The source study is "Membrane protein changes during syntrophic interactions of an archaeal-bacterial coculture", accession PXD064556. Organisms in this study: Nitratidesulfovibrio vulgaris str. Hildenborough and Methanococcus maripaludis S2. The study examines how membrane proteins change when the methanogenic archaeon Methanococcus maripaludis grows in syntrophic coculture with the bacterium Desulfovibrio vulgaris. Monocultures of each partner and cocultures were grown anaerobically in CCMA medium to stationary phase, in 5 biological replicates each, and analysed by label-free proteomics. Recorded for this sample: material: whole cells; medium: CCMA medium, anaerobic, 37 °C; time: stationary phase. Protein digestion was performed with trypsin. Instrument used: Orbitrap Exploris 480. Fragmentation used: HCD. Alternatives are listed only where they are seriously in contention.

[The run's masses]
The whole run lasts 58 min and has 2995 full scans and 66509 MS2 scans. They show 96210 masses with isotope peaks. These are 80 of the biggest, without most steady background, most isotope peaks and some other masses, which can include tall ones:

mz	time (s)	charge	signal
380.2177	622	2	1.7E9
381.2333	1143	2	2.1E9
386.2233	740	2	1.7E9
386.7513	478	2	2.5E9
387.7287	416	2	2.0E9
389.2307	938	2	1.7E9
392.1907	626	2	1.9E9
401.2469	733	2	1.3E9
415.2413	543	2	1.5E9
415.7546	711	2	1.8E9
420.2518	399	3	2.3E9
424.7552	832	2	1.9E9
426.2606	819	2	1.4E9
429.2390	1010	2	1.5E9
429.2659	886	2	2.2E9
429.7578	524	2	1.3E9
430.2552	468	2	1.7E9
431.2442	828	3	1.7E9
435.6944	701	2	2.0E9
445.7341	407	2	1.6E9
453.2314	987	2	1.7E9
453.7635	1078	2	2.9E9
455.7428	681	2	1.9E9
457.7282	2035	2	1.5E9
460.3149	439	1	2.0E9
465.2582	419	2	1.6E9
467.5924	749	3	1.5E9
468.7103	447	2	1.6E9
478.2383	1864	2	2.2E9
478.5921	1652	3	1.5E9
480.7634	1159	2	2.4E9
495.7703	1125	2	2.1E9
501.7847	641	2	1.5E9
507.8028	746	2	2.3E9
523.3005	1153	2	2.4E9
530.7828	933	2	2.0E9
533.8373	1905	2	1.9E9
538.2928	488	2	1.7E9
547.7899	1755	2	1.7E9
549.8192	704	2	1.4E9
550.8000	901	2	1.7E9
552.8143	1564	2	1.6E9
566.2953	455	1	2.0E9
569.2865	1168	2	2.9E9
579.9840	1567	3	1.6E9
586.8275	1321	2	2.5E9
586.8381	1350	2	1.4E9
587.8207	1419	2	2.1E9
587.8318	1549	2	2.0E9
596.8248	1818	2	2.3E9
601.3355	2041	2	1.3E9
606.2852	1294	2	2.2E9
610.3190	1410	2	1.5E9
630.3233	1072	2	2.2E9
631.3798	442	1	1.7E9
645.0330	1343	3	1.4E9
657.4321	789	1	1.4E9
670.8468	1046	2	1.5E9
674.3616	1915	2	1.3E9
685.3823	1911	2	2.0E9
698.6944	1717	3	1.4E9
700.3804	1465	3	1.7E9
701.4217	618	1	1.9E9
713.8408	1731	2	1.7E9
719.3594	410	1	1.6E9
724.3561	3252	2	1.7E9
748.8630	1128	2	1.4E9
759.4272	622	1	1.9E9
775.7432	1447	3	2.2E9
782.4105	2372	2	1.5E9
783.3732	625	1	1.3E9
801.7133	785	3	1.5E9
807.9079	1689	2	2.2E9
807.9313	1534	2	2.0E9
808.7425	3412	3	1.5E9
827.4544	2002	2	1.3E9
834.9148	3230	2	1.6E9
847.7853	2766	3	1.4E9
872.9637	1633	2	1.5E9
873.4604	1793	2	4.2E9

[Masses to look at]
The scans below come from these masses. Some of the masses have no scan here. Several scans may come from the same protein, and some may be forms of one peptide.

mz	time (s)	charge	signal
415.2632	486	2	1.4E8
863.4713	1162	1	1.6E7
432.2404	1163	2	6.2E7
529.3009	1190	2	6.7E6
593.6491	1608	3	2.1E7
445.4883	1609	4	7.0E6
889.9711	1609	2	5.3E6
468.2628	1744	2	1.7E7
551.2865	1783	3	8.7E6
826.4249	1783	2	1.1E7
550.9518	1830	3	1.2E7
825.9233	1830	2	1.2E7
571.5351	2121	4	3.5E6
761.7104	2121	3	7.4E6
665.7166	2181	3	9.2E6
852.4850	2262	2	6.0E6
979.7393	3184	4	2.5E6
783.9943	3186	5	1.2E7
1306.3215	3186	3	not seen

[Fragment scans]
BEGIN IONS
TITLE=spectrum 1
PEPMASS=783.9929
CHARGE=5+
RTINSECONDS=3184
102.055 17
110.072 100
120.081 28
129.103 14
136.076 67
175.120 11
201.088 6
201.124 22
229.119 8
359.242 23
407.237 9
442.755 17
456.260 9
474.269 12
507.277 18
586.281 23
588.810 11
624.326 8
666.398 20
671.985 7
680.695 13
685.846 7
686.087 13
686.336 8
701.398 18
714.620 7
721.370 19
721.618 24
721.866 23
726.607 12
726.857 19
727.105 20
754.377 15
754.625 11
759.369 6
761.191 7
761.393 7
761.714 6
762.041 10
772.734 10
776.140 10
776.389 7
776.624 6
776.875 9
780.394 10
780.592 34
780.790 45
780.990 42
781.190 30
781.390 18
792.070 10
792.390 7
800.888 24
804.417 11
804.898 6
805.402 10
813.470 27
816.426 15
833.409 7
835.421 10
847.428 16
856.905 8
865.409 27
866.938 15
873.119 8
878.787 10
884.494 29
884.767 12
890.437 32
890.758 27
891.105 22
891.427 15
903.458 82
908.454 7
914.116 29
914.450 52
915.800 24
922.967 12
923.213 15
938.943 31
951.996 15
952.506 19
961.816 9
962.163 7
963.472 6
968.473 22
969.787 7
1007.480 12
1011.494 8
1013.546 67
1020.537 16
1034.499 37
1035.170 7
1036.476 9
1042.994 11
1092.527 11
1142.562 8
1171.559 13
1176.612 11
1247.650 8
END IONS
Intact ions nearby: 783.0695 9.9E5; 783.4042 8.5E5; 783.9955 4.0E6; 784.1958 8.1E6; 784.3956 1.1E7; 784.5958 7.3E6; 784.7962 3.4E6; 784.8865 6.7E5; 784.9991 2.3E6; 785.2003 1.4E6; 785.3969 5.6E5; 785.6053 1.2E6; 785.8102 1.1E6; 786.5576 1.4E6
Proposed sequence: DLARPLFAEYAEEKVVAHFEGMLQHMSDNLDALR (confidence 99%)
Protein: endopeptidase La (DVU_1472, Q72C12, Nitratidesulfovibrio vulgaris)
Marked peaks: 102.055 (E immonium), 110.072 (H immonium), 120.081 (F immonium), 136.076 (Y immonium), 175.120 (y1), 201.088 (int AE), 201.124 (a2), 229.119 (b2), 359.242 (y3), 407.237 (b7 2+), 442.755 (b8 2+), 456.260 (b4), 474.269 (y4), 507.277 (b9 2+), 586.281 (y10 2+), 588.810 (b10 2+), 624.326 (b11 2+), 666.398 (b6), 671.985 (y17 3+), 680.695 (b18 3+), 701.398 (y6), 761.714 (y20 3+), 772.734 (b20 3+), 780.394 (p-H2O 5+), 780.592 (p-NH3 5+), 780.790 (p-NH3 5+ M+1), 780.990 (p-NH3 5+ M+2), 781.190 (p-NH3 5+ M+3), 800.888 (y14 2+), 813.470 (b7), 816.426 (y7), 835.421 (b22 3+), 847.428 (y22 3+), 865.409 (y15 2+), 873.119 (b23 3+), 890.437 (y23 3+), 903.458 (y8), 914.116 (y24 3+), 914.450 (y24 3+ M+1), 915.800 (b24 3+), 938.943 (y16 2+), 968.473 (y25 3+), 1007.480 (y17 2+), 1011.494 (y26 3+), 1013.546 (b9), 1020.537 (b18 2+), 1034.499 (y9), 1035.170 (y27 3+), 1042.994 (y18 2+), 1092.527 (y19 2+), 1171.559 (y10), 1176.612 (b10), 1247.650 (b11)

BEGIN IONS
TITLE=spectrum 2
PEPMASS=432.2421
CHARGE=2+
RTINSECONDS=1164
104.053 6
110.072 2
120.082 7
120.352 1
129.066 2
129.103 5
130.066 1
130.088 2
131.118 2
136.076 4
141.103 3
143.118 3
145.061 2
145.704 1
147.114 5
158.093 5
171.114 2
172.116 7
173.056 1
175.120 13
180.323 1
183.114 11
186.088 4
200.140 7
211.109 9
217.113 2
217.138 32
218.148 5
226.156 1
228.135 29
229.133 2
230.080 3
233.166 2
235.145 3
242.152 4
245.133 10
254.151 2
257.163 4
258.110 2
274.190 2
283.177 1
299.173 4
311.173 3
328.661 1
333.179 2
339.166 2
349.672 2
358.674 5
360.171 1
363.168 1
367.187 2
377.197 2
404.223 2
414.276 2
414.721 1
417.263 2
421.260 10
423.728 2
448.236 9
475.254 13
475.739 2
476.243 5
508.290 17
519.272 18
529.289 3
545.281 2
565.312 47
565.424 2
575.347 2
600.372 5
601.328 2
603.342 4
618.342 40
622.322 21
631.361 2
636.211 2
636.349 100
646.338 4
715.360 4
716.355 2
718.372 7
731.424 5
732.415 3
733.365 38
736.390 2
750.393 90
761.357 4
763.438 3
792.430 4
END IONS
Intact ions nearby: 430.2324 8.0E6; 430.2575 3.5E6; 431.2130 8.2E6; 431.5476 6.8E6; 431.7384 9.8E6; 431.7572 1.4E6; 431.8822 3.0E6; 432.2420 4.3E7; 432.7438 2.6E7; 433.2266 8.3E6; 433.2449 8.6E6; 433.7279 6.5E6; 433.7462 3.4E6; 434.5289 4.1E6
Proposed sequence: INAGSFVR (confidence 99%)
Protein: endopeptidase La (DVU_1472, Q72C12, Nitratidesulfovibrio vulgaris)
Marked peaks: 120.082 (F immonium), 129.066 (int AG), 145.061 (int GS), 158.093 (y1-NH3), 175.120 (y1), 186.088 (int NA), 200.140 (a2), 211.109 (b2-NH3), 228.135 (b2), 257.163 (y2-NH3), 274.190 (y2), 299.173 (b3), 339.166 (b4-NH3), 363.168 (int AGSF), 367.187 (y7-NH3 2+), 421.260 (y3), 423.728 (p-NH3 2+), 508.290 (y4), 565.312 (y5), 618.342 (y6-H2O), 636.349 (y6), 733.365 (y7-NH3), 750.393 (y7)

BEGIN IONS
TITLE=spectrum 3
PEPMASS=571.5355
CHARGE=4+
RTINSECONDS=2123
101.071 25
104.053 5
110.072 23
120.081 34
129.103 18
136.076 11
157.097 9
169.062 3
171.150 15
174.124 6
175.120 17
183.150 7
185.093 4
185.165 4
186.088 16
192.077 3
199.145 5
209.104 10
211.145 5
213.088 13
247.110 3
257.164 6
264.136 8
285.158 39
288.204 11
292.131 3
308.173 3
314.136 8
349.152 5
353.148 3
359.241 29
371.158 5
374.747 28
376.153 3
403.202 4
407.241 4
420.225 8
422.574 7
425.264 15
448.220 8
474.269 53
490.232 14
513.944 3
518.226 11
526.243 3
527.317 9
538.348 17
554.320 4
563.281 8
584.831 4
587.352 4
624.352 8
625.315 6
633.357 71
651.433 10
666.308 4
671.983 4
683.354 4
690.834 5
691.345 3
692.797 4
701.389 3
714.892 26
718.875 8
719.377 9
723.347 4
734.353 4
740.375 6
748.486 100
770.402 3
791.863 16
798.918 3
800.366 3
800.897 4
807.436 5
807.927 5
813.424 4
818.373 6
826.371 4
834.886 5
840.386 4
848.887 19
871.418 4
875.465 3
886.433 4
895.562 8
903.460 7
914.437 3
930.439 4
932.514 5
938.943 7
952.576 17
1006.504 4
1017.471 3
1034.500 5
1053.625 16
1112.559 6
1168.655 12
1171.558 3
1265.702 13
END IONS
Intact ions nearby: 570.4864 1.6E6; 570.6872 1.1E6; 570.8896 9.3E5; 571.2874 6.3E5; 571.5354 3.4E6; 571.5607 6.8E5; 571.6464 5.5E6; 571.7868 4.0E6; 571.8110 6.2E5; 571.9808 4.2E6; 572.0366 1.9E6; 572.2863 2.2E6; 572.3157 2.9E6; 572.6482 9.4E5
Against scan 1, the neutral mass is about 1632.82 Da lighter. Recurring here: that scan's y1, y3, y4, y8, y9, y10, y16 2+ and y17 3+.
Proposed sequence: VVAHFEGMLQHMSDNLDALR (confidence 99%)
Protein: endopeptidase La (DVU_1472, Q72C12, Nitratidesulfovibrio vulgaris)
Marked peaks: 101.071 (Q immonium), 104.053 (M immonium), 110.072 (H immonium), 120.081 (F immonium), 171.150 (a2), 175.120 (y1), 199.145 (b2), 288.204 (y2), 308.173 (int VAH), 359.241 (y3), 407.241 (b4), 474.269 (y4), 587.352 (y5), 625.315 (b11 2+), 671.983 (y17 3+), 683.354 (b6), 690.834 (b12 2+), 734.353 (b13 2+), 740.375 (b7), 791.863 (b14 2+), 848.887 (b15 2+), 871.418 (b8), 886.433 (y8-NH3), 903.460 (y8), 938.943 (y16 2+), 1017.471 (y9-NH3), 1034.500 (y9), 1112.559 (b10), 1171.558 (y10)
Likely also present: VGQYPDTGFPLLHLR [z=3] - 157.097 (b2), 285.158 (b3), 425.264 (y3), 448.220 (b4), 538.348 (y4), 651.433 (y5), 748.486 (y6), 818.373 (b8), 952.576 (y8), 1053.625 (y9), 1168.655 (y10), 1265.702 (y11)

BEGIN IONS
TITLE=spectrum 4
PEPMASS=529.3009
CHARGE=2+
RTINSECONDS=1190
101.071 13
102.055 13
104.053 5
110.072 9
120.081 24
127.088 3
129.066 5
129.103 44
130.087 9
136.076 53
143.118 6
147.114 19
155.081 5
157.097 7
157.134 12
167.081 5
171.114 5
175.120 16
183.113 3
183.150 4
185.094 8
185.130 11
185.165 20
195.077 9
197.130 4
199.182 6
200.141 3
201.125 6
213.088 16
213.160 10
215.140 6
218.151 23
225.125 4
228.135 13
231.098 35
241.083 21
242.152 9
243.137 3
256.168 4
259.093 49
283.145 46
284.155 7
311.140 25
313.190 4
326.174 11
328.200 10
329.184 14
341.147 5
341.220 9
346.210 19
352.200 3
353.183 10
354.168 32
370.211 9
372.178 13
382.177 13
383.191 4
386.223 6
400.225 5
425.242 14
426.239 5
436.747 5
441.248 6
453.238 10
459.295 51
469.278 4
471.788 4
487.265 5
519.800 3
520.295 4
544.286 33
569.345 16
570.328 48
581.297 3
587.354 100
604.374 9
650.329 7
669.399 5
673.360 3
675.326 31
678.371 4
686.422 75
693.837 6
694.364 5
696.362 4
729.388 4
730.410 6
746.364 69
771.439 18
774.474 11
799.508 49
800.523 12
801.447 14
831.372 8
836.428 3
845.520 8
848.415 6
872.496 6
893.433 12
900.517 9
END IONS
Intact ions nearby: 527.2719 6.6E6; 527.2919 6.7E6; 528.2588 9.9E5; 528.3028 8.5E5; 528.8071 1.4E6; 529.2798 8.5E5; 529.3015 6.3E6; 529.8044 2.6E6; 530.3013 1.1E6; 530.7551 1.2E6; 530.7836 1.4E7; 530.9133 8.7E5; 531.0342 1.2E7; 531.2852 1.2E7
Proposed sequence: EELVQLQAK (confidence 99%)
Protein: endopeptidase La (DVU_1472, Q72C12, Nitratidesulfovibrio vulgaris)
Marked peaks: 101.071 (Q immonium), 102.055 (a1), 129.103 (y1-H2O), 130.087 (y1-NH3), 147.114 (y1), 185.165 (int LV-CO), 200.141 (y2-H2O), 201.125 (y2-NH3), 213.160 (int LV), 215.140 (int EL-CO), 218.151 (y2), 225.125 (int EL-H2O), 228.135 (int VQ), 231.098 (a2), 241.083 (b2-H2O), 242.152 (int QL), 243.137 (int EL), 259.093 (b2), 313.190 (int LQA), 328.200 (y3-H2O), 329.184 (y3-NH3), 341.220 (int LVQ), 346.210 (y3), 354.168 (b3-H2O), 370.211 (int QLQ), 372.178 (b3), 441.248 (int QLQA), 453.238 (b4-H2O), 459.295 (y4), 469.278 (int VQLQ), 520.295 (p-H2O 2+), 570.328 (y5-NH3), 581.297 (b5-H2O), 587.354 (y5), 669.399 (y6-NH3), 686.422 (y6), 799.508 (y7)
Likely also present: YFAMGSGPAR [z=2] - 175.120 (y1), 311.140 (b2), 382.177 (b3), 487.265 (y5), 544.286 (y6), 675.326 (y7), 746.364 (y8), 893.433 (y9)

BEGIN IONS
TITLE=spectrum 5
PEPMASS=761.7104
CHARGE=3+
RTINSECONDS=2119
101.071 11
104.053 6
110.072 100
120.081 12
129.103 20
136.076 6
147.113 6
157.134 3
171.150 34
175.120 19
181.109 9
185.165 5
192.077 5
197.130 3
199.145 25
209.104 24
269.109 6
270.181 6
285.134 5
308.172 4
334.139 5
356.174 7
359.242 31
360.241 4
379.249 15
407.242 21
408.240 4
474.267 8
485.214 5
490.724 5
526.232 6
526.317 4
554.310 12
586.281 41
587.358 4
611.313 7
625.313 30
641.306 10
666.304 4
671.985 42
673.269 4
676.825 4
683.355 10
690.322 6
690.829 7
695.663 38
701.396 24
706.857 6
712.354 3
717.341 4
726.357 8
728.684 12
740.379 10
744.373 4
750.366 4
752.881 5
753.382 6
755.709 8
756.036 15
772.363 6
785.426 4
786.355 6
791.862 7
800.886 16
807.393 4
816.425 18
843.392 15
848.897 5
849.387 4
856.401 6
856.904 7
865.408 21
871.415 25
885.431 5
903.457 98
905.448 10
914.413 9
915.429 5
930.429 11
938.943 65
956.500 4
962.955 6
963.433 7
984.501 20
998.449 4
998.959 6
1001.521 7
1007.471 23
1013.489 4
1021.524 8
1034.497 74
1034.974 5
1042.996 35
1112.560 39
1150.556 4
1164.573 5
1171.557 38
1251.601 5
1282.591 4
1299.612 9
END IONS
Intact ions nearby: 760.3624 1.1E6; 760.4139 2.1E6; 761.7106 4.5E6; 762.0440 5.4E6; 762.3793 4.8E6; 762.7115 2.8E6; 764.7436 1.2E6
The same neutral mass as scan 3, at another charge and at about the same time. Recurring here: scan 3's y3, y4, y5, y8, y9, y10, y16 2+ and y17 3+.
Proposed sequence: VVAHFEGMLQHMSDNLDALR (confidence 99%)
Protein: endopeptidase La (DVU_1472, Q72C12, Nitratidesulfovibrio vulgaris)
Marked peaks: 101.071 (Q immonium), 104.053 (M immonium), 110.072 (H immonium), 120.081 (F immonium), 171.150 (a2), 175.120 (y1), 181.109 (int AH-CO), 199.145 (b2), 209.104 (int AH), 269.109 (int HM), 270.181 (b3), 285.134 (int HF), 308.172 (int VAH), 334.139 (int FEG), 356.174 (int AHF), 359.242 (y3), 379.249 (a4), 407.242 (b4), 474.267 (y4), 485.214 (int AHFE), 526.317 (a5), 554.310 (b5), 586.281 (y10 2+), 587.358 (y5), 625.313 (b11 2+), 641.306 (y11-H2O 2+), 671.985 (y17 3+), 683.355 (b6), 690.829 (b12 2+), 695.663 (y18 3+), 701.396 (y6), 706.857 (y12 2+), 728.684 (y19 3+), 740.379 (b7), 755.709 (p-H2O 3+), 756.036 (p-NH3 3+), 791.862 (b14 2+), 800.886 (y14 2+), 816.425 (y7), 856.401 (y15-H2O 2+), 856.904 (y15-H2O 2+ M+1), 865.408 (y15 2+), 871.415 (b8), 903.457 (y8), 930.429 (y16-NH3 2+), 938.943 (y16 2+), 956.500 (a9), 984.501 (b9), 998.449 (b18 2+), 998.959 (y17-NH3 2+), 1007.471 (y17 2+), 1034.497 (y9), 1042.996 (y18 2+), 1112.560 (b10), 1171.557 (y10), 1282.591 (y11-NH3), 1299.612 (y11)

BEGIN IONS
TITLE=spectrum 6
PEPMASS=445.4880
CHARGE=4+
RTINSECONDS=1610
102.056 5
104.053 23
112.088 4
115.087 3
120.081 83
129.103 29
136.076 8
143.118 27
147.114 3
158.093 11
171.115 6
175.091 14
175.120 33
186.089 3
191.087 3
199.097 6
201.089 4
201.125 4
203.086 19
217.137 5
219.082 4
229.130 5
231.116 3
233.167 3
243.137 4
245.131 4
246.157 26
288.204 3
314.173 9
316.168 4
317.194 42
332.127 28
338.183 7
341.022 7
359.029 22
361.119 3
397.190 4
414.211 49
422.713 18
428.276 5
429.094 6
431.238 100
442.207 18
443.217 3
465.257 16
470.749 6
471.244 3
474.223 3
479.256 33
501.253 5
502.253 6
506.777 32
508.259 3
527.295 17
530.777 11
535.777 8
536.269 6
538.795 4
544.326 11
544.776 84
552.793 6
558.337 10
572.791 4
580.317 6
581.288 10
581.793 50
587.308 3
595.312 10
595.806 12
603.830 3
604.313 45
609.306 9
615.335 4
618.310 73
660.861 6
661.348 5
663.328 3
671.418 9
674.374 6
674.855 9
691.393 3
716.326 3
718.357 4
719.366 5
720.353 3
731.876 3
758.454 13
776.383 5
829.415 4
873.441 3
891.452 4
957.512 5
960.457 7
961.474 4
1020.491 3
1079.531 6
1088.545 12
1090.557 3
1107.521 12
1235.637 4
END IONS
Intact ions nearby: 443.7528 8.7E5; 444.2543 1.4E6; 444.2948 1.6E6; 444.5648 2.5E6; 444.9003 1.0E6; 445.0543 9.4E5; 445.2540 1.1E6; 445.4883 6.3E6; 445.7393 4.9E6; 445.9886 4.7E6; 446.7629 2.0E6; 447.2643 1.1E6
Proposed sequence: KSEEVDRLMFLNAAR (confidence 99%)
Protein: endopeptidase La (DVU_1472, Q72C12, Nitratidesulfovibrio vulgaris)
Marked peaks: 102.056 (E immonium), 104.053 (M immonium), 112.088 (R-NH3 immonium), 120.081 (F immonium), 158.093 (y1-NH3), 175.120 (y1), 186.089 (int NA), 217.137 (int LM-CO), 229.130 (y2-NH3), 245.131 (int LM), 246.157 (y2), 317.194 (y3), 414.211 (y4-NH3), 422.713 (b7 2+), 431.238 (y4), 474.223 (b4), 479.256 (b8 2+), 527.295 (y5-NH3), 535.777 (b9-H2O 2+), 544.326 (y5), 544.776 (b9 2+), 595.312 (y10-NH3 2+), 603.830 (y10 2+), 609.306 (b10-H2O 2+), 618.310 (b10 2+), 674.855 (b11 2+), 691.393 (y6), 731.876 (b12 2+), 957.512 (b8), 1088.545 (b9)

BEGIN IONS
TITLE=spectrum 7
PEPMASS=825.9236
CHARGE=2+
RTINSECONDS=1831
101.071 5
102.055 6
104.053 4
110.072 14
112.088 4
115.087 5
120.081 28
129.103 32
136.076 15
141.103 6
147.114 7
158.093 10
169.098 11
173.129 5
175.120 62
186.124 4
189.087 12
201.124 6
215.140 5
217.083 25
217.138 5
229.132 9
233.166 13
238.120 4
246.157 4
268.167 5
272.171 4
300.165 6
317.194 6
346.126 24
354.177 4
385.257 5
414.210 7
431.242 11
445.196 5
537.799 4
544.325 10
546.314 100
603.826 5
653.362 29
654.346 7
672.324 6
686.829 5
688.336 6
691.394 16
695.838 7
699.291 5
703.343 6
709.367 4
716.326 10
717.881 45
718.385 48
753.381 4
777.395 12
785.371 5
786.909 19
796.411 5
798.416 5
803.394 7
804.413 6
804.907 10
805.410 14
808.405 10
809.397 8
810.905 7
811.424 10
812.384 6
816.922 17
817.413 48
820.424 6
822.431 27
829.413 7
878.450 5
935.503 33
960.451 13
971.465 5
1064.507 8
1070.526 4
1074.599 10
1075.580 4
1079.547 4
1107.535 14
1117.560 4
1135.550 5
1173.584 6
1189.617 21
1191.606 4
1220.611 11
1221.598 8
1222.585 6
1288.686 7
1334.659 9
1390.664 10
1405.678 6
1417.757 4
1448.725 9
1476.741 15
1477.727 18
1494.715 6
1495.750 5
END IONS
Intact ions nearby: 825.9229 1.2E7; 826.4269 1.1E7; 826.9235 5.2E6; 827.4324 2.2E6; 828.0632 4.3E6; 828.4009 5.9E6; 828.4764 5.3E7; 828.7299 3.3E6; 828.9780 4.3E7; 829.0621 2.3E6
Relative to scan 6, the neutral mass is about 128.09 Da lighter. Recurring here: scan 6's y1, y2, y3, y4, y5, y6 and y10 2+. Moved by the same mass: that scan's b4 to 346.126 (b3 here), b8 to 829.413 (b7 here), b9 to 960.451 (b8 here).
Proposed sequence: SEEVDRLMFLNAAR (confidence 99%)
Protein: endopeptidase La (DVU_1472, Q72C12, Nitratidesulfovibrio vulgaris)
Marked peaks: 102.055 (E immonium), 104.053 (M immonium), 112.088 (R-NH3 immonium), 120.081 (F immonium), 158.093 (y1-NH3), 175.120 (y1), 189.087 (a2), 217.083 (b2), 229.132 (y2-NH3), 246.157 (y2), 300.165 (y3-NH3), 317.194 (y3), 346.126 (b3), 414.210 (y4-NH3), 431.242 (y4), 445.196 (b4), 537.799 (y9-NH3 2+), 544.325 (y5), 546.314 (y9 2+), 603.826 (y10 2+), 653.362 (y11 2+), 691.394 (y6), 699.291 (b6-NH3), 703.343 (b12 2+), 709.367 (y12-NH3 2+), 716.326 (b6), 717.881 (y12 2+), 718.385 (y12 2+ M+1), 805.410 (y7-NH3), 812.384 (b7-NH3), 816.922 (p-H2O 2+), 817.413 (p-NH3 2+), 822.431 (y7), 829.413 (b7), 935.503 (y8), 960.451 (b8), 1074.599 (y9-NH3), 1107.535 (b9), 1189.617 (y10-NH3), 1220.611 (b10), 1288.686 (y11-NH3), 1334.659 (b11), 1405.678 (b12), 1417.757 (y12-NH3), 1448.725 (a13), 1476.741 (b13)

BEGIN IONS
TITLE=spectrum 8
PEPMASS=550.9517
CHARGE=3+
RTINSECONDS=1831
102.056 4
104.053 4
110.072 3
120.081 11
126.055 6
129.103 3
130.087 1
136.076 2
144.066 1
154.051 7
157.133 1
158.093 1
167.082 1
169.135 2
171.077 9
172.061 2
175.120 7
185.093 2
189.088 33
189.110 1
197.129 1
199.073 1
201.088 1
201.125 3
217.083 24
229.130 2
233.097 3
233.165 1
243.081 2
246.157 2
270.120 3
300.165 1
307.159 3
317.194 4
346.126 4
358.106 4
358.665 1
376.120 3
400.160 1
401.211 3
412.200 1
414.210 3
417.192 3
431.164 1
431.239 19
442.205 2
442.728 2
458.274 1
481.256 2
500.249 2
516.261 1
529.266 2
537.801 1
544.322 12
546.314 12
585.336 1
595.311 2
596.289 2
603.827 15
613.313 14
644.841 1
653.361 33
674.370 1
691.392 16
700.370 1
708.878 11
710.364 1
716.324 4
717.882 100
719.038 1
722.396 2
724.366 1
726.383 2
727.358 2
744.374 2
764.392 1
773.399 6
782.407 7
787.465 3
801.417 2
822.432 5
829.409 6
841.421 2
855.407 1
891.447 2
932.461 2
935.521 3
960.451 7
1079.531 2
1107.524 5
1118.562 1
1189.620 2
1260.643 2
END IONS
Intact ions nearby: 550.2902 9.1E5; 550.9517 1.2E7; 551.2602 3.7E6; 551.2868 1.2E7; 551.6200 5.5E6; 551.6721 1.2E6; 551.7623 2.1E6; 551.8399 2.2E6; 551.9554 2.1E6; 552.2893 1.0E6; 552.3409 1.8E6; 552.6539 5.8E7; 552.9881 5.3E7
Same neutral mass as scan 7, in a different charge state and at about the same time. The peaks in common include that scan's y5, y6, y7, y8, y9 2+, y10 2+, y11 2+ and y12 2+.
Proposed sequence: SEEVDRLMFLNAAR (confidence 99%)
Protein: endopeptidase La (DVU_1472, Q72C12, Nitratidesulfovibrio vulgaris)
Marked peaks: 102.056 (E immonium), 104.053 (M immonium), 120.081 (F immonium), 158.093 (y1-NH3), 175.120 (y1), 189.088 (a2), 199.073 (b2-H2O), 217.083 (b2), 229.130 (y2-NH3), 246.157 (y2), 300.165 (y3-NH3), 317.194 (y3), 346.126 (b3), 358.665 (b6 2+), 414.210 (y4-NH3), 431.239 (y4), 500.249 (int EVDR), 516.261 (int DRLM), 537.801 (y9-NH3 2+), 544.322 (y5), 546.314 (y9 2+), 595.311 (y10-NH3 2+), 603.827 (y10 2+), 653.361 (y11 2+), 674.370 (y6-NH3), 691.392 (y6), 708.878 (y12-H2O 2+), 716.324 (b6), 717.882 (y12 2+), 773.399 (y13-H2O 2+), 782.407 (y13 2+), 801.417 (a7), 822.432 (y7), 829.409 (b7), 932.461 (a8), 935.521 (y8), 960.451 (b8), 1079.531 (a9), 1107.524 (b9), 1189.620 (y10-NH3)

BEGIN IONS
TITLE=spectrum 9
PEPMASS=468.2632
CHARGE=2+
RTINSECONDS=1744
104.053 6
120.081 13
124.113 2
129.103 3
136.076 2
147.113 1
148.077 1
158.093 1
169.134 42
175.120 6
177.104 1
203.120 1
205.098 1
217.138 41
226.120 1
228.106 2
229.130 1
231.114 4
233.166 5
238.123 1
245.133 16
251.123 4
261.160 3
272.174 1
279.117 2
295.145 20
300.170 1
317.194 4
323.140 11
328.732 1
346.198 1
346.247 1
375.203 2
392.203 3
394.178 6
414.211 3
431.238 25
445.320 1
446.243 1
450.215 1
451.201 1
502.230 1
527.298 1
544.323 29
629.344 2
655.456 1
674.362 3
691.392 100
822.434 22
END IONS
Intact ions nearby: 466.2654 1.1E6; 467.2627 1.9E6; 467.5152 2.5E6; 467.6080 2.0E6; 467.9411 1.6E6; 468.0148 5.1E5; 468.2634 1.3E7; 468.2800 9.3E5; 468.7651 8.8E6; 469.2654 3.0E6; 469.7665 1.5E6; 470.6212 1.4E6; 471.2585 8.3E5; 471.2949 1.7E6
Compared with scan 7, the neutral mass is about 715.32 Da lighter. Recurring here: scan 7's y1, y3, y4, y5, y6 and y7. Shifted by that mass: scan 7's b8 to 245.133 (b2 here).
Proposed sequence: LMFLNAAR (confidence 99%)
Protein: endopeptidase La (DVU_1472, Q72C12, Nitratidesulfovibrio vulgaris)
Marked peaks: 104.053 (M immonium), 120.081 (F immonium), 158.093 (y1-NH3), 175.120 (y1), 217.138 (a2), 229.130 (y2-NH3), 233.166 (int FL-CO), 245.133 (b2), 251.123 (int MF-CO), 261.160 (int FL), 279.117 (int MF), 300.170 (y3-NH3), 317.194 (y3), 346.198 (y6 2+), 375.203 (int FLN), 392.203 (b3), 414.211 (y4-NH3), 431.238 (y4), 446.243 (int FLNA), 527.298 (y5-NH3), 544.323 (y5), 674.362 (y6-NH3), 691.392 (y6), 822.434 (y7)

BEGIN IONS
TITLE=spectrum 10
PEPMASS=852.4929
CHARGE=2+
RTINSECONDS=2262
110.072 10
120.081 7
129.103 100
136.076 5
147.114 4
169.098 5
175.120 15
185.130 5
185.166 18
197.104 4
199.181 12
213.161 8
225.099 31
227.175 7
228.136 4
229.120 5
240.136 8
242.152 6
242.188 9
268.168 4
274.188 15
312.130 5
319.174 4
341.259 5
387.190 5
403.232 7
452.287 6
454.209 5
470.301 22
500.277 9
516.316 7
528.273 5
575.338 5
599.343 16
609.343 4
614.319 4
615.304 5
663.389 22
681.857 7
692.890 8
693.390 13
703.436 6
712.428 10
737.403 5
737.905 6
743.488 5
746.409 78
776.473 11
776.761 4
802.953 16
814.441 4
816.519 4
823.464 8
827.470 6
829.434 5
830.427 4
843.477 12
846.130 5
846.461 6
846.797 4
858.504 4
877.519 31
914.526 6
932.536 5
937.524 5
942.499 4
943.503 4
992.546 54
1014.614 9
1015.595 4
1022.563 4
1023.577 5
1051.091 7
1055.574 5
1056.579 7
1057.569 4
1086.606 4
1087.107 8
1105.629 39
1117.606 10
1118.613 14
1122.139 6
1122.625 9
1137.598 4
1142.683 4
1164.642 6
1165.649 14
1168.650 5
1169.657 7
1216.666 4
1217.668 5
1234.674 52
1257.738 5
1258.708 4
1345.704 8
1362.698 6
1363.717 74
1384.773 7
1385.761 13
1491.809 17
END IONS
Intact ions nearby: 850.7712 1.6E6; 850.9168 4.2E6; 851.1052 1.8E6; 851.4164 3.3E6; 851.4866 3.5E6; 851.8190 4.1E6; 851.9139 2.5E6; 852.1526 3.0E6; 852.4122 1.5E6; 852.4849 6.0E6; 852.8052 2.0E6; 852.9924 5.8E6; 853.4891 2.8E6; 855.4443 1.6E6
Proposed sequence: VLKEEIDTIFLEVR (confidence 99%)
Protein: endopeptidase La (DVU_1472, Q72C12, Nitratidesulfovibrio vulgaris)
Marked peaks: 120.081 (F immonium), 175.120 (y1), 185.166 (a2), 213.161 (b2), 229.120 (int ID), 242.188 (int LK), 274.188 (y2), 341.259 (b3), 387.190 (int KEE), 403.232 (y3), 452.287 (b4-H2O), 470.301 (b4), 500.277 (int LKEE), 516.316 (y4), 599.343 (b5), 663.389 (y5), 712.428 (b6), 737.403 (y12-H2O 2+), 737.905 (y12-H2O 2+ M+1), 746.409 (y12 2+), 776.473 (y6), 802.953 (y13 2+), 843.477 (p-H2O 2+), 877.519 (y7), 992.546 (y8), 1023.577 (b9-H2O), 1105.629 (y9), 1216.666 (y10-H2O), 1217.668 (y10-H2O M+1), 1234.674 (y10), 1345.704 (y11-H2O), 1363.717 (y11), 1491.809 (y12)

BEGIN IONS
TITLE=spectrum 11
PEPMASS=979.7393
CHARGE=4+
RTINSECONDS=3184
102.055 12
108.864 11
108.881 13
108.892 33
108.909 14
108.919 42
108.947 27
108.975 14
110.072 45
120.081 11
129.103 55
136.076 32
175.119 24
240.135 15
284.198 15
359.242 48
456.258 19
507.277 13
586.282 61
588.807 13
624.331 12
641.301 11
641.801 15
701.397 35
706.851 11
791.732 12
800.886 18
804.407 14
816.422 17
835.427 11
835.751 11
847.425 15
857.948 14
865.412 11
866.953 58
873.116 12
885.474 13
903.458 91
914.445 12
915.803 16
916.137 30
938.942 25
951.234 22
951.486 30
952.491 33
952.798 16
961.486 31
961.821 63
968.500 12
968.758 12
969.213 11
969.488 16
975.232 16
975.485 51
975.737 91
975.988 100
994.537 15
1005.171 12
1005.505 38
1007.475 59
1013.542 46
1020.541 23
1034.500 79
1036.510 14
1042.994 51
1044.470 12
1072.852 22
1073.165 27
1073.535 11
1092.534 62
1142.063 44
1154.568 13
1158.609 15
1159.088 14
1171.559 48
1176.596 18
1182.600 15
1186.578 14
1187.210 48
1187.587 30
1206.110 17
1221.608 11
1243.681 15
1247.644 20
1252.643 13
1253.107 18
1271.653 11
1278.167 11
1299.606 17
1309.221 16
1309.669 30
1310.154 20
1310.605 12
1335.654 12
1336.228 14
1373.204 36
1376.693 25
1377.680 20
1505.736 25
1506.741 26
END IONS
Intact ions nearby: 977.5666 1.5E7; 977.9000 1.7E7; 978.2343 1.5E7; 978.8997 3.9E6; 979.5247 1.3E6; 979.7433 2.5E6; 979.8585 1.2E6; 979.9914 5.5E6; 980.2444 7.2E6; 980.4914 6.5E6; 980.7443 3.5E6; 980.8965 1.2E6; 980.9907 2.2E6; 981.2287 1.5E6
Same neutral mass as scan 1, in a different charge state and at about the same time. Shared peaks include that scan's y10 2+, y14 2+, y15 2+, y16 2+, y17 2+, y18 2+, y19 2+ and y22 3+.
Proposed sequence: DLARPLFAEYAEEKVVAHFEGMLQHMSDNLDALR (confidence 99%)
Protein: endopeptidase La (DVU_1472, Q72C12, Nitratidesulfovibrio vulgaris)
Marked peaks: 102.055 (E immonium), 110.072 (H immonium), 120.081 (F immonium), 136.076 (Y immonium), 175.119 (y1), 359.242 (y3), 456.258 (b4), 507.277 (b9 2+), 586.282 (y10 2+), 588.807 (b10 2+), 624.331 (b11 2+), 641.301 (y11-H2O 2+), 641.801 (y11-NH3 2+), 701.397 (y6), 706.851 (y12 2+), 791.732 (b21 3+), 800.886 (y14 2+), 804.407 (y21 3+), 816.422 (y7), 835.427 (b22 3+), 847.425 (y22 3+), 857.948 (b15-H2O 2+), 865.412 (y15 2+), 866.953 (b15 2+), 873.116 (b23 3+), 903.458 (y8), 915.803 (b24 3+), 916.137 (b24 3+ M+1), 938.942 (y16 2+), 961.486 (b25 3+), 961.821 (b25 3+ M+1), 975.232 (p-H2O 4+), 975.485 (p-NH3 4+), 975.737 (p-NH3 4+ M+1), 975.988 (p-NH3 4+ M+2), 1005.171 (b26 3+), 1005.505 (b26 3+ M+1), 1007.475 (y17 2+), 1013.542 (b9), 1020.541 (b18 2+), 1034.500 (y9), 1042.994 (y18 2+), 1092.534 (y19 2+), 1142.063 (y20 2+), 1158.609 (b20 2+), 1171.559 (y10), 1176.596 (b10), 1186.578 (b31 3+), 1206.110 (y21 2+), 1247.644 (b11), 1252.643 (b22 2+), 1299.606 (y11), 1373.204 (b24 2+), 1376.693 (b12), 1505.736 (b13), 1506.741 (b13 M+1)

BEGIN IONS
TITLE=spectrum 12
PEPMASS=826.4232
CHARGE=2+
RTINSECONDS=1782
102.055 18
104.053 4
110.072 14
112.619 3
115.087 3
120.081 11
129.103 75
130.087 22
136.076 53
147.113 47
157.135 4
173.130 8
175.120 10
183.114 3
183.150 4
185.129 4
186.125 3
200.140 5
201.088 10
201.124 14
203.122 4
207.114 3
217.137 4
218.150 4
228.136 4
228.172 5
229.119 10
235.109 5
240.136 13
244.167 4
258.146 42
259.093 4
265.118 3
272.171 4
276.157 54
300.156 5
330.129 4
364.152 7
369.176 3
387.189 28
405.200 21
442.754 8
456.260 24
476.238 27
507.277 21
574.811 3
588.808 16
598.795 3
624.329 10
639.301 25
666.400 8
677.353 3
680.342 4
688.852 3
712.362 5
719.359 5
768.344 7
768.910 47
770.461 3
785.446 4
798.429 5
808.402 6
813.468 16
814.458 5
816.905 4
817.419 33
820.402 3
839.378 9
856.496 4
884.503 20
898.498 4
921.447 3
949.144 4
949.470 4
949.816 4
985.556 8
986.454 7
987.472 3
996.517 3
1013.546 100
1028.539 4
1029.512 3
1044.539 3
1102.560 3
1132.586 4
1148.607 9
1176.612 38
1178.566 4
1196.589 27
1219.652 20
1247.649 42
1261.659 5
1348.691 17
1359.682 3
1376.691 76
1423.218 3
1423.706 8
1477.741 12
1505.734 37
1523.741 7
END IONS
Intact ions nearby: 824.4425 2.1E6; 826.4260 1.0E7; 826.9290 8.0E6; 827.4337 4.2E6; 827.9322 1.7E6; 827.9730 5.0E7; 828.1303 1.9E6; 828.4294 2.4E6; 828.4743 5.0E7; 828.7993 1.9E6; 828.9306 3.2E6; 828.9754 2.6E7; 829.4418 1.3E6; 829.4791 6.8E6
Relative to scan 11, this peptide measures about 2264.10 Da lighter. Recurring here: that scan's b9, b9 2+, b10, b10 2+, b11, b11 2+, b12 and b13.
Proposed sequence: DLARPLFAEYAEEK (confidence 99%)
Protein: endopeptidase La (DVU_1472, Q72C12, Nitratidesulfovibrio vulgaris)
Marked peaks: 102.055 (E immonium), 120.081 (F immonium), 129.103 (y1-H2O), 130.087 (y1-NH3), 136.076 (Y immonium), 147.113 (y1), 157.135 (int LA-CO), 185.129 (int LA), 201.088 (int AE), 201.124 (a2), 207.114 (int YA-CO), 229.119 (b2), 235.109 (int YA), 258.146 (y2-H2O), 259.093 (int EE), 276.157 (y2), 300.156 (b3), 330.129 (int AEE), 364.152 (int AEY), 387.189 (y3-H2O), 405.200 (y3), 442.754 (b8 2+), 456.260 (b4), 476.238 (y4), 507.277 (b9 2+), 588.808 (b10 2+), 598.795 (y10 2+), 624.329 (b11 2+), 639.301 (y5), 666.400 (b6), 680.342 (b12-NH3 2+), 688.852 (b12 2+), 712.362 (y12 2+), 768.344 (y6), 768.910 (y13 2+), 813.468 (b7), 817.419 (p-H2O 2+), 839.378 (y7), 884.503 (b8), 985.556 (a9), 986.454 (y8), 996.517 (b9-NH3), 1013.546 (b9), 1176.612 (b10), 1196.589 (y10), 1219.652 (a11), 1247.649 (b11), 1348.691 (a12), 1376.691 (b12), 1477.741 (a13), 1505.734 (b13)

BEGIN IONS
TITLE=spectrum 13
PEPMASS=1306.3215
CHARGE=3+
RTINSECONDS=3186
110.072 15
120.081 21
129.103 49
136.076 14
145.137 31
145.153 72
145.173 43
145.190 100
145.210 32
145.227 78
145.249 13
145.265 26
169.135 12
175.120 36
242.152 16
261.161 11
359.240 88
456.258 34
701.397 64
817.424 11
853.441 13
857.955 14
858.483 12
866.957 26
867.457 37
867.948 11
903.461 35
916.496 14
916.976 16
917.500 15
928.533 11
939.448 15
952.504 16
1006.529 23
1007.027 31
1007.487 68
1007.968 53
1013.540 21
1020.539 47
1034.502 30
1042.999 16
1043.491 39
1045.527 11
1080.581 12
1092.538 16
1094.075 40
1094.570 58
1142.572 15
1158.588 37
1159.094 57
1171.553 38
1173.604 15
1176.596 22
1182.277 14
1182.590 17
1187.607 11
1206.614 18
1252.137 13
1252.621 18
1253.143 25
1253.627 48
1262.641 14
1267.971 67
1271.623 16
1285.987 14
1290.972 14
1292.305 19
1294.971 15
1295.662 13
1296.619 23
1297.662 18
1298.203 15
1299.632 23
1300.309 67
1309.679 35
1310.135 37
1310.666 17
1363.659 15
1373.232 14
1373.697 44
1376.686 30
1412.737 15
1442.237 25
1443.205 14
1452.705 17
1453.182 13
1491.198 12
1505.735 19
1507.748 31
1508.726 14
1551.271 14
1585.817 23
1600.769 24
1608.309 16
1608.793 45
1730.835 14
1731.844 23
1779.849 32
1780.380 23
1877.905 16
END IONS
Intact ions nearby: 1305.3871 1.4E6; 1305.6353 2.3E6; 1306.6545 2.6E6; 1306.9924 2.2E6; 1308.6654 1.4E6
Proposed sequence: DLARPLFAEYAEEKVVAHFEGMLQHMSDNLDALR picked at isotope +1 (confidence 85%) / DLARPLFAEYAEEKVVAHFEGMLQ[+0.9840]HMSDNLDALR (confidence 10%)
The extra dalton could be deamidation or an isotope peak.
Protein: endopeptidase La (DVU_1472, Q72C12, Nitratidesulfovibrio vulgaris)
Marked peaks (top candidate): 110.072 (H immonium), 120.081 (F immonium), 136.076 (Y immonium), 175.120 (y1), 359.240 (y3), 456.258 (b4), 701.397 (y6), 817.424 (b14 2+), 857.955 (b15-H2O 2+), 866.957 (b15 2+), 867.457 (b8-NH3), 903.461 (y8), 916.496 (b16 2+), 1007.487 (y17 2+), 1013.540 (b9), 1020.539 (b18 2+), 1034.502 (y9), 1042.999 (y18 2+), 1043.491 (y18 2+ M+1), 1092.538 (y19 2+), 1094.075 (b19 2+), 1094.570 (b19 2+ M+1), 1158.588 (b20 2+), 1159.094 (b20 2+ M+1), 1171.553 (y10), 1176.596 (b10), 1252.621 (b22 2+), 1299.632 (y11), 1300.309 (p-NH3 3+), 1376.686 (b12), 1443.205 (y25-H2O 2+), 1505.735 (b13), 1507.748 (y26-H2O 2+), 1600.769 (y14), 1608.309 (b28 2+), 1730.835 (y30 2+)

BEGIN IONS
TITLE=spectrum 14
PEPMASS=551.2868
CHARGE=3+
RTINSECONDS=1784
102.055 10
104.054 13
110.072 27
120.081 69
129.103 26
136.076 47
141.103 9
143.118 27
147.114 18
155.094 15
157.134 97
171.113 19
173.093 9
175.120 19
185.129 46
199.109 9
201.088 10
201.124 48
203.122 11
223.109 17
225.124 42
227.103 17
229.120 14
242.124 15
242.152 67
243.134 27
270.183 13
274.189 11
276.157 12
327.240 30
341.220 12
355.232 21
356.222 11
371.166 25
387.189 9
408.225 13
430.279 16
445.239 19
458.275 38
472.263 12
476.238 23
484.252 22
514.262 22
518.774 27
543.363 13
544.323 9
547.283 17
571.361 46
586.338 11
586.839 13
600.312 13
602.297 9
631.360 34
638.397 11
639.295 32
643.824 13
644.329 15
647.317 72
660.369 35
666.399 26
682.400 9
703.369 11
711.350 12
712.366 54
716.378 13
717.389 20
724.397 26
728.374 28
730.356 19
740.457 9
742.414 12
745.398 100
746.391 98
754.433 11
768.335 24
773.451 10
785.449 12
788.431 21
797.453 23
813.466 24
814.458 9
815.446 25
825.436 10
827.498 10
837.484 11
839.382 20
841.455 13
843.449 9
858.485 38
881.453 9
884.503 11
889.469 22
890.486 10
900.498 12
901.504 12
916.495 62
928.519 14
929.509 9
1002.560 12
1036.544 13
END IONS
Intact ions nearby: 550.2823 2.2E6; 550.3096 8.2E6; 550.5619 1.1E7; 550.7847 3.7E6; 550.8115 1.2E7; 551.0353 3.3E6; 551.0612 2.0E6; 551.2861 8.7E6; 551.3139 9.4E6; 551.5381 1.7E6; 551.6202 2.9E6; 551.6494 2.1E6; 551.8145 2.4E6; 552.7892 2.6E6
Same neutral mass as scan 12, at another charge and at about the same time. Recurring here: scan 12's b8, y1, y2, y4, y5, y6, y7 and y12 2+.
Proposed sequence: DLARPLFAEYAEEK (confidence 99%)
Protein: endopeptidase La (DVU_1472, Q72C12, Nitratidesulfovibrio vulgaris)
Marked peaks: 102.055 (E immonium), 120.081 (F immonium), 129.103 (y1-H2O), 136.076 (Y immonium), 147.114 (y1), 201.124 (a2), 229.120 (b2), 276.157 (y2), 387.189 (y3-H2O), 476.238 (y4), 639.295 (y5), 666.399 (b6), 703.369 (y12-H2O 2+), 712.366 (y12 2+), 768.335 (y6), 813.466 (b7), 839.382 (y7), 884.503 (b8)
Likely also present: REDIPLLVGHFVEK [z=3] - 514.262 (b4), 716.378 (y6), 724.397 (b6), 815.446 (y7), 837.484 (b7)

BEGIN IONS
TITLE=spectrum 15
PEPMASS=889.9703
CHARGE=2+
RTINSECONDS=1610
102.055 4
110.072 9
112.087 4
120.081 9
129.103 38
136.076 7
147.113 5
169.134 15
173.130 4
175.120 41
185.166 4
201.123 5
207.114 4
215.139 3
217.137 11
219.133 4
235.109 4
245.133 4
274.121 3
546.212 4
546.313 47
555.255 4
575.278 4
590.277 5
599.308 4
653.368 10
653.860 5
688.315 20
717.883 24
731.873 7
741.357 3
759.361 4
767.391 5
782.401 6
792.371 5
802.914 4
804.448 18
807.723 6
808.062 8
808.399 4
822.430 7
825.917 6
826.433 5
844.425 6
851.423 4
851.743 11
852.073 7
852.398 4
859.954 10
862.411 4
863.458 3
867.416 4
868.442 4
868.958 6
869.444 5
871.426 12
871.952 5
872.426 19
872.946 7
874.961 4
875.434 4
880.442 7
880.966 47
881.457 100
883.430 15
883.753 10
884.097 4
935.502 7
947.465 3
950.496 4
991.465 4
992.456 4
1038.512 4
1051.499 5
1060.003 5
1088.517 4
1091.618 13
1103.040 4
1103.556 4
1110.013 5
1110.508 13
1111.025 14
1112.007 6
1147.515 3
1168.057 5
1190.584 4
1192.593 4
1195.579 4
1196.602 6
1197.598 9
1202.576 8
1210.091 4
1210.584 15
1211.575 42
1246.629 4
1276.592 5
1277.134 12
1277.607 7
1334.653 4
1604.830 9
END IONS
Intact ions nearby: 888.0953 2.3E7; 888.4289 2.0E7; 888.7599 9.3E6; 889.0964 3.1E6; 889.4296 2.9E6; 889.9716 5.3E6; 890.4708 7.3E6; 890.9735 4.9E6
Against scan 8, this peptide measures about 128.09 Da heavier. Shared peaks include scan 8's y1, y7, y8, y9 2+, y11 2+, y12 2+ and y13 2+. Moved by the same mass: that scan's b6 to 844.425 (b7 here).
Proposed sequence: KSEEVDRLMFLNAAR (confidence 99%)
Protein: endopeptidase La (DVU_1472, Q72C12, Nitratidesulfovibrio vulgaris)
Marked peaks: 102.055 (E immonium), 112.087 (R-NH3 immonium), 120.081 (F immonium), 175.120 (y1), 546.313 (y9 2+), 653.368 (y11 2+), 688.315 (b6), 717.883 (y12 2+), 731.873 (b12 2+), 767.391 (b13 2+), 782.401 (y13 2+), 802.914 (b14 2+), 822.430 (y7), 825.917 (y14 2+), 844.425 (b7), 880.966 (p-H2O 2+), 881.457 (p-NH3 2+), 935.502 (y8), 1091.618 (y9), 1604.830 (b14)

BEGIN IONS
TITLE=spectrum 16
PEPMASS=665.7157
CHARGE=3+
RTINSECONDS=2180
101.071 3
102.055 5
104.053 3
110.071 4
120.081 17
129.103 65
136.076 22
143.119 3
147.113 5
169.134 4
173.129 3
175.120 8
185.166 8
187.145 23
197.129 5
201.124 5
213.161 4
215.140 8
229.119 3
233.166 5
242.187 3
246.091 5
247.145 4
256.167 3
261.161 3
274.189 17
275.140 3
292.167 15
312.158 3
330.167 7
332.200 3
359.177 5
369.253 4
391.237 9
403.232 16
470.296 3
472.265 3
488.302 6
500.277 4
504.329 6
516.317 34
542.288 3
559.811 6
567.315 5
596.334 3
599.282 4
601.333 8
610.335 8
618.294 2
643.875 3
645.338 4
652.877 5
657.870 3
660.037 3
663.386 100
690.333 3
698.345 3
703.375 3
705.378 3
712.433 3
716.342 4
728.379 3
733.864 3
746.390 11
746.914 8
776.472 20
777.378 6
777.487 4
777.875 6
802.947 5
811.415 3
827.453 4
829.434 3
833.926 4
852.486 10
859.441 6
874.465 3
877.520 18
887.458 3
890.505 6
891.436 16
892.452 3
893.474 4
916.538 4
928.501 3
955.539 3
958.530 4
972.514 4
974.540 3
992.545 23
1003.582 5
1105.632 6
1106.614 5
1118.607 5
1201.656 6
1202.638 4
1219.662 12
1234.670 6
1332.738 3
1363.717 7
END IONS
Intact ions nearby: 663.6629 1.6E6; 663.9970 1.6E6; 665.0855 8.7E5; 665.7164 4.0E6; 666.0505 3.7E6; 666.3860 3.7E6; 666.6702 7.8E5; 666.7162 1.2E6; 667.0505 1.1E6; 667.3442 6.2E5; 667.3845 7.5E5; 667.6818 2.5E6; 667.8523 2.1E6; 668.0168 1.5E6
Against scan 10, this peptide measures about 291.15 Da heavier. Shared peaks include that scan's y5, y6, y7, y8, y9, y10, y11 and y13 2+. Shifted by that mass: scan 10's b5 to 890.505 (b7 here), b6 to 1003.582 (b8 here).
Proposed sequence: YKVLKEEIDTIFLEVR (confidence 99%)
Protein: endopeptidase La (DVU_1472, Q72C12, Nitratidesulfovibrio vulgaris)
Marked peaks: 102.055 (E immonium), 120.081 (F immonium), 136.076 (Y immonium), 175.120 (y1), 185.166 (int VL-CO), 187.145 (int TI-CO), 197.129 (int TI-H2O), 201.124 (int ID-CO), 213.161 (int VL), 215.140 (int TI), 229.119 (int ID), 233.166 (int IF-CO), 242.187 (int LK), 261.161 (int IF), 274.189 (y2), 275.140 (b2-NH3), 292.167 (b2), 312.158 (int IDT-H2O), 330.167 (int IDT), 332.200 (y5 2+), 391.237 (b3), 403.232 (y3), 500.277 (int LKEE), 516.317 (y4), 559.811 (b9 2+), 601.333 (b10-H2O 2+), 610.335 (b10 2+), 657.870 (b11-H2O 2+), 660.037 (p-NH3 3+), 663.386 (y5), 776.472 (y6), 802.947 (y13 2+), 852.486 (y14 2+), 877.520 (y7), 890.505 (b7), 916.538 (y15 2+), 974.540 (y8-H2O), 992.545 (y8), 1003.582 (b8), 1105.632 (y9), 1118.607 (b9), 1201.656 (b10-H2O), 1202.638 (b10-NH3), 1219.662 (b10), 1234.670 (y10), 1332.738 (b11), 1363.717 (y11)

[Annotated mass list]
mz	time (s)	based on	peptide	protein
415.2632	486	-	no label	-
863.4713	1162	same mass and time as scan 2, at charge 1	INAGSFVR	endopeptidase La (Q72C12)
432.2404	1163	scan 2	INAGSFVR	endopeptidase La (Q72C12)
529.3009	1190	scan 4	EELVQLQAK	endopeptidase La (Q72C12)
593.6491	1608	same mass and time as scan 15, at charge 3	KSEEVDRLMFLNAAR	endopeptidase La (Q72C12)
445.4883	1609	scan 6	KSEEVDRLMFLNAAR	endopeptidase La (Q72C12)
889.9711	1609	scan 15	KSEEVDRLMFLNAAR	endopeptidase La (Q72C12)
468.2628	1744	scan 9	LMFLNAAR	endopeptidase La (Q72C12)
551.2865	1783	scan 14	DLARPLFAEYAEEK	endopeptidase La (Q72C12)
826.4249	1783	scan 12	DLARPLFAEYAEEK	endopeptidase La (Q72C12)
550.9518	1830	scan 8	SEEVDRLMFLNAAR	endopeptidase La (Q72C12)
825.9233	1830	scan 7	SEEVDRLMFLNAAR	endopeptidase La (Q72C12)
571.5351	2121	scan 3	VVAHFEGMLQHMSDNLDALR	endopeptidase La (Q72C12)
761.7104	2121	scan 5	VVAHFEGMLQHMSDNLDALR	endopeptidase La (Q72C12)
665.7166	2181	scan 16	YKVLKEEIDTIFLEVR	endopeptidase La (Q72C12)
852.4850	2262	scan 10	VLKEEIDTIFLEVR	endopeptidase La (Q72C12)
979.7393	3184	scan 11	DLARPLFAEYAEEKVVAHFEGMLQHMSDNLDALR	endopeptidase La (Q72C12)
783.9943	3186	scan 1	DLARPLFAEYAEEKVVAHFEGMLQHMSDNLDALR	endopeptidase La (Q72C12)
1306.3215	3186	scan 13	DLARPLFAEYAEEKVVAHFEGMLQHMSDNLDALR picked at isotope +1	endopeptidase La (Q72C12)

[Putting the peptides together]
- Scans 1, 2, 3, 4, 5, 6, 7, 8, 9, 10, 11, 12, 13, 14, 15 and 16: 10 peptides of endopeptidase La (DVU_1472, Q72C12, Nitratidesulfovibrio vulgaris). These scans cover residues 212-236, 245-293 and 366-373 of its 815 residues.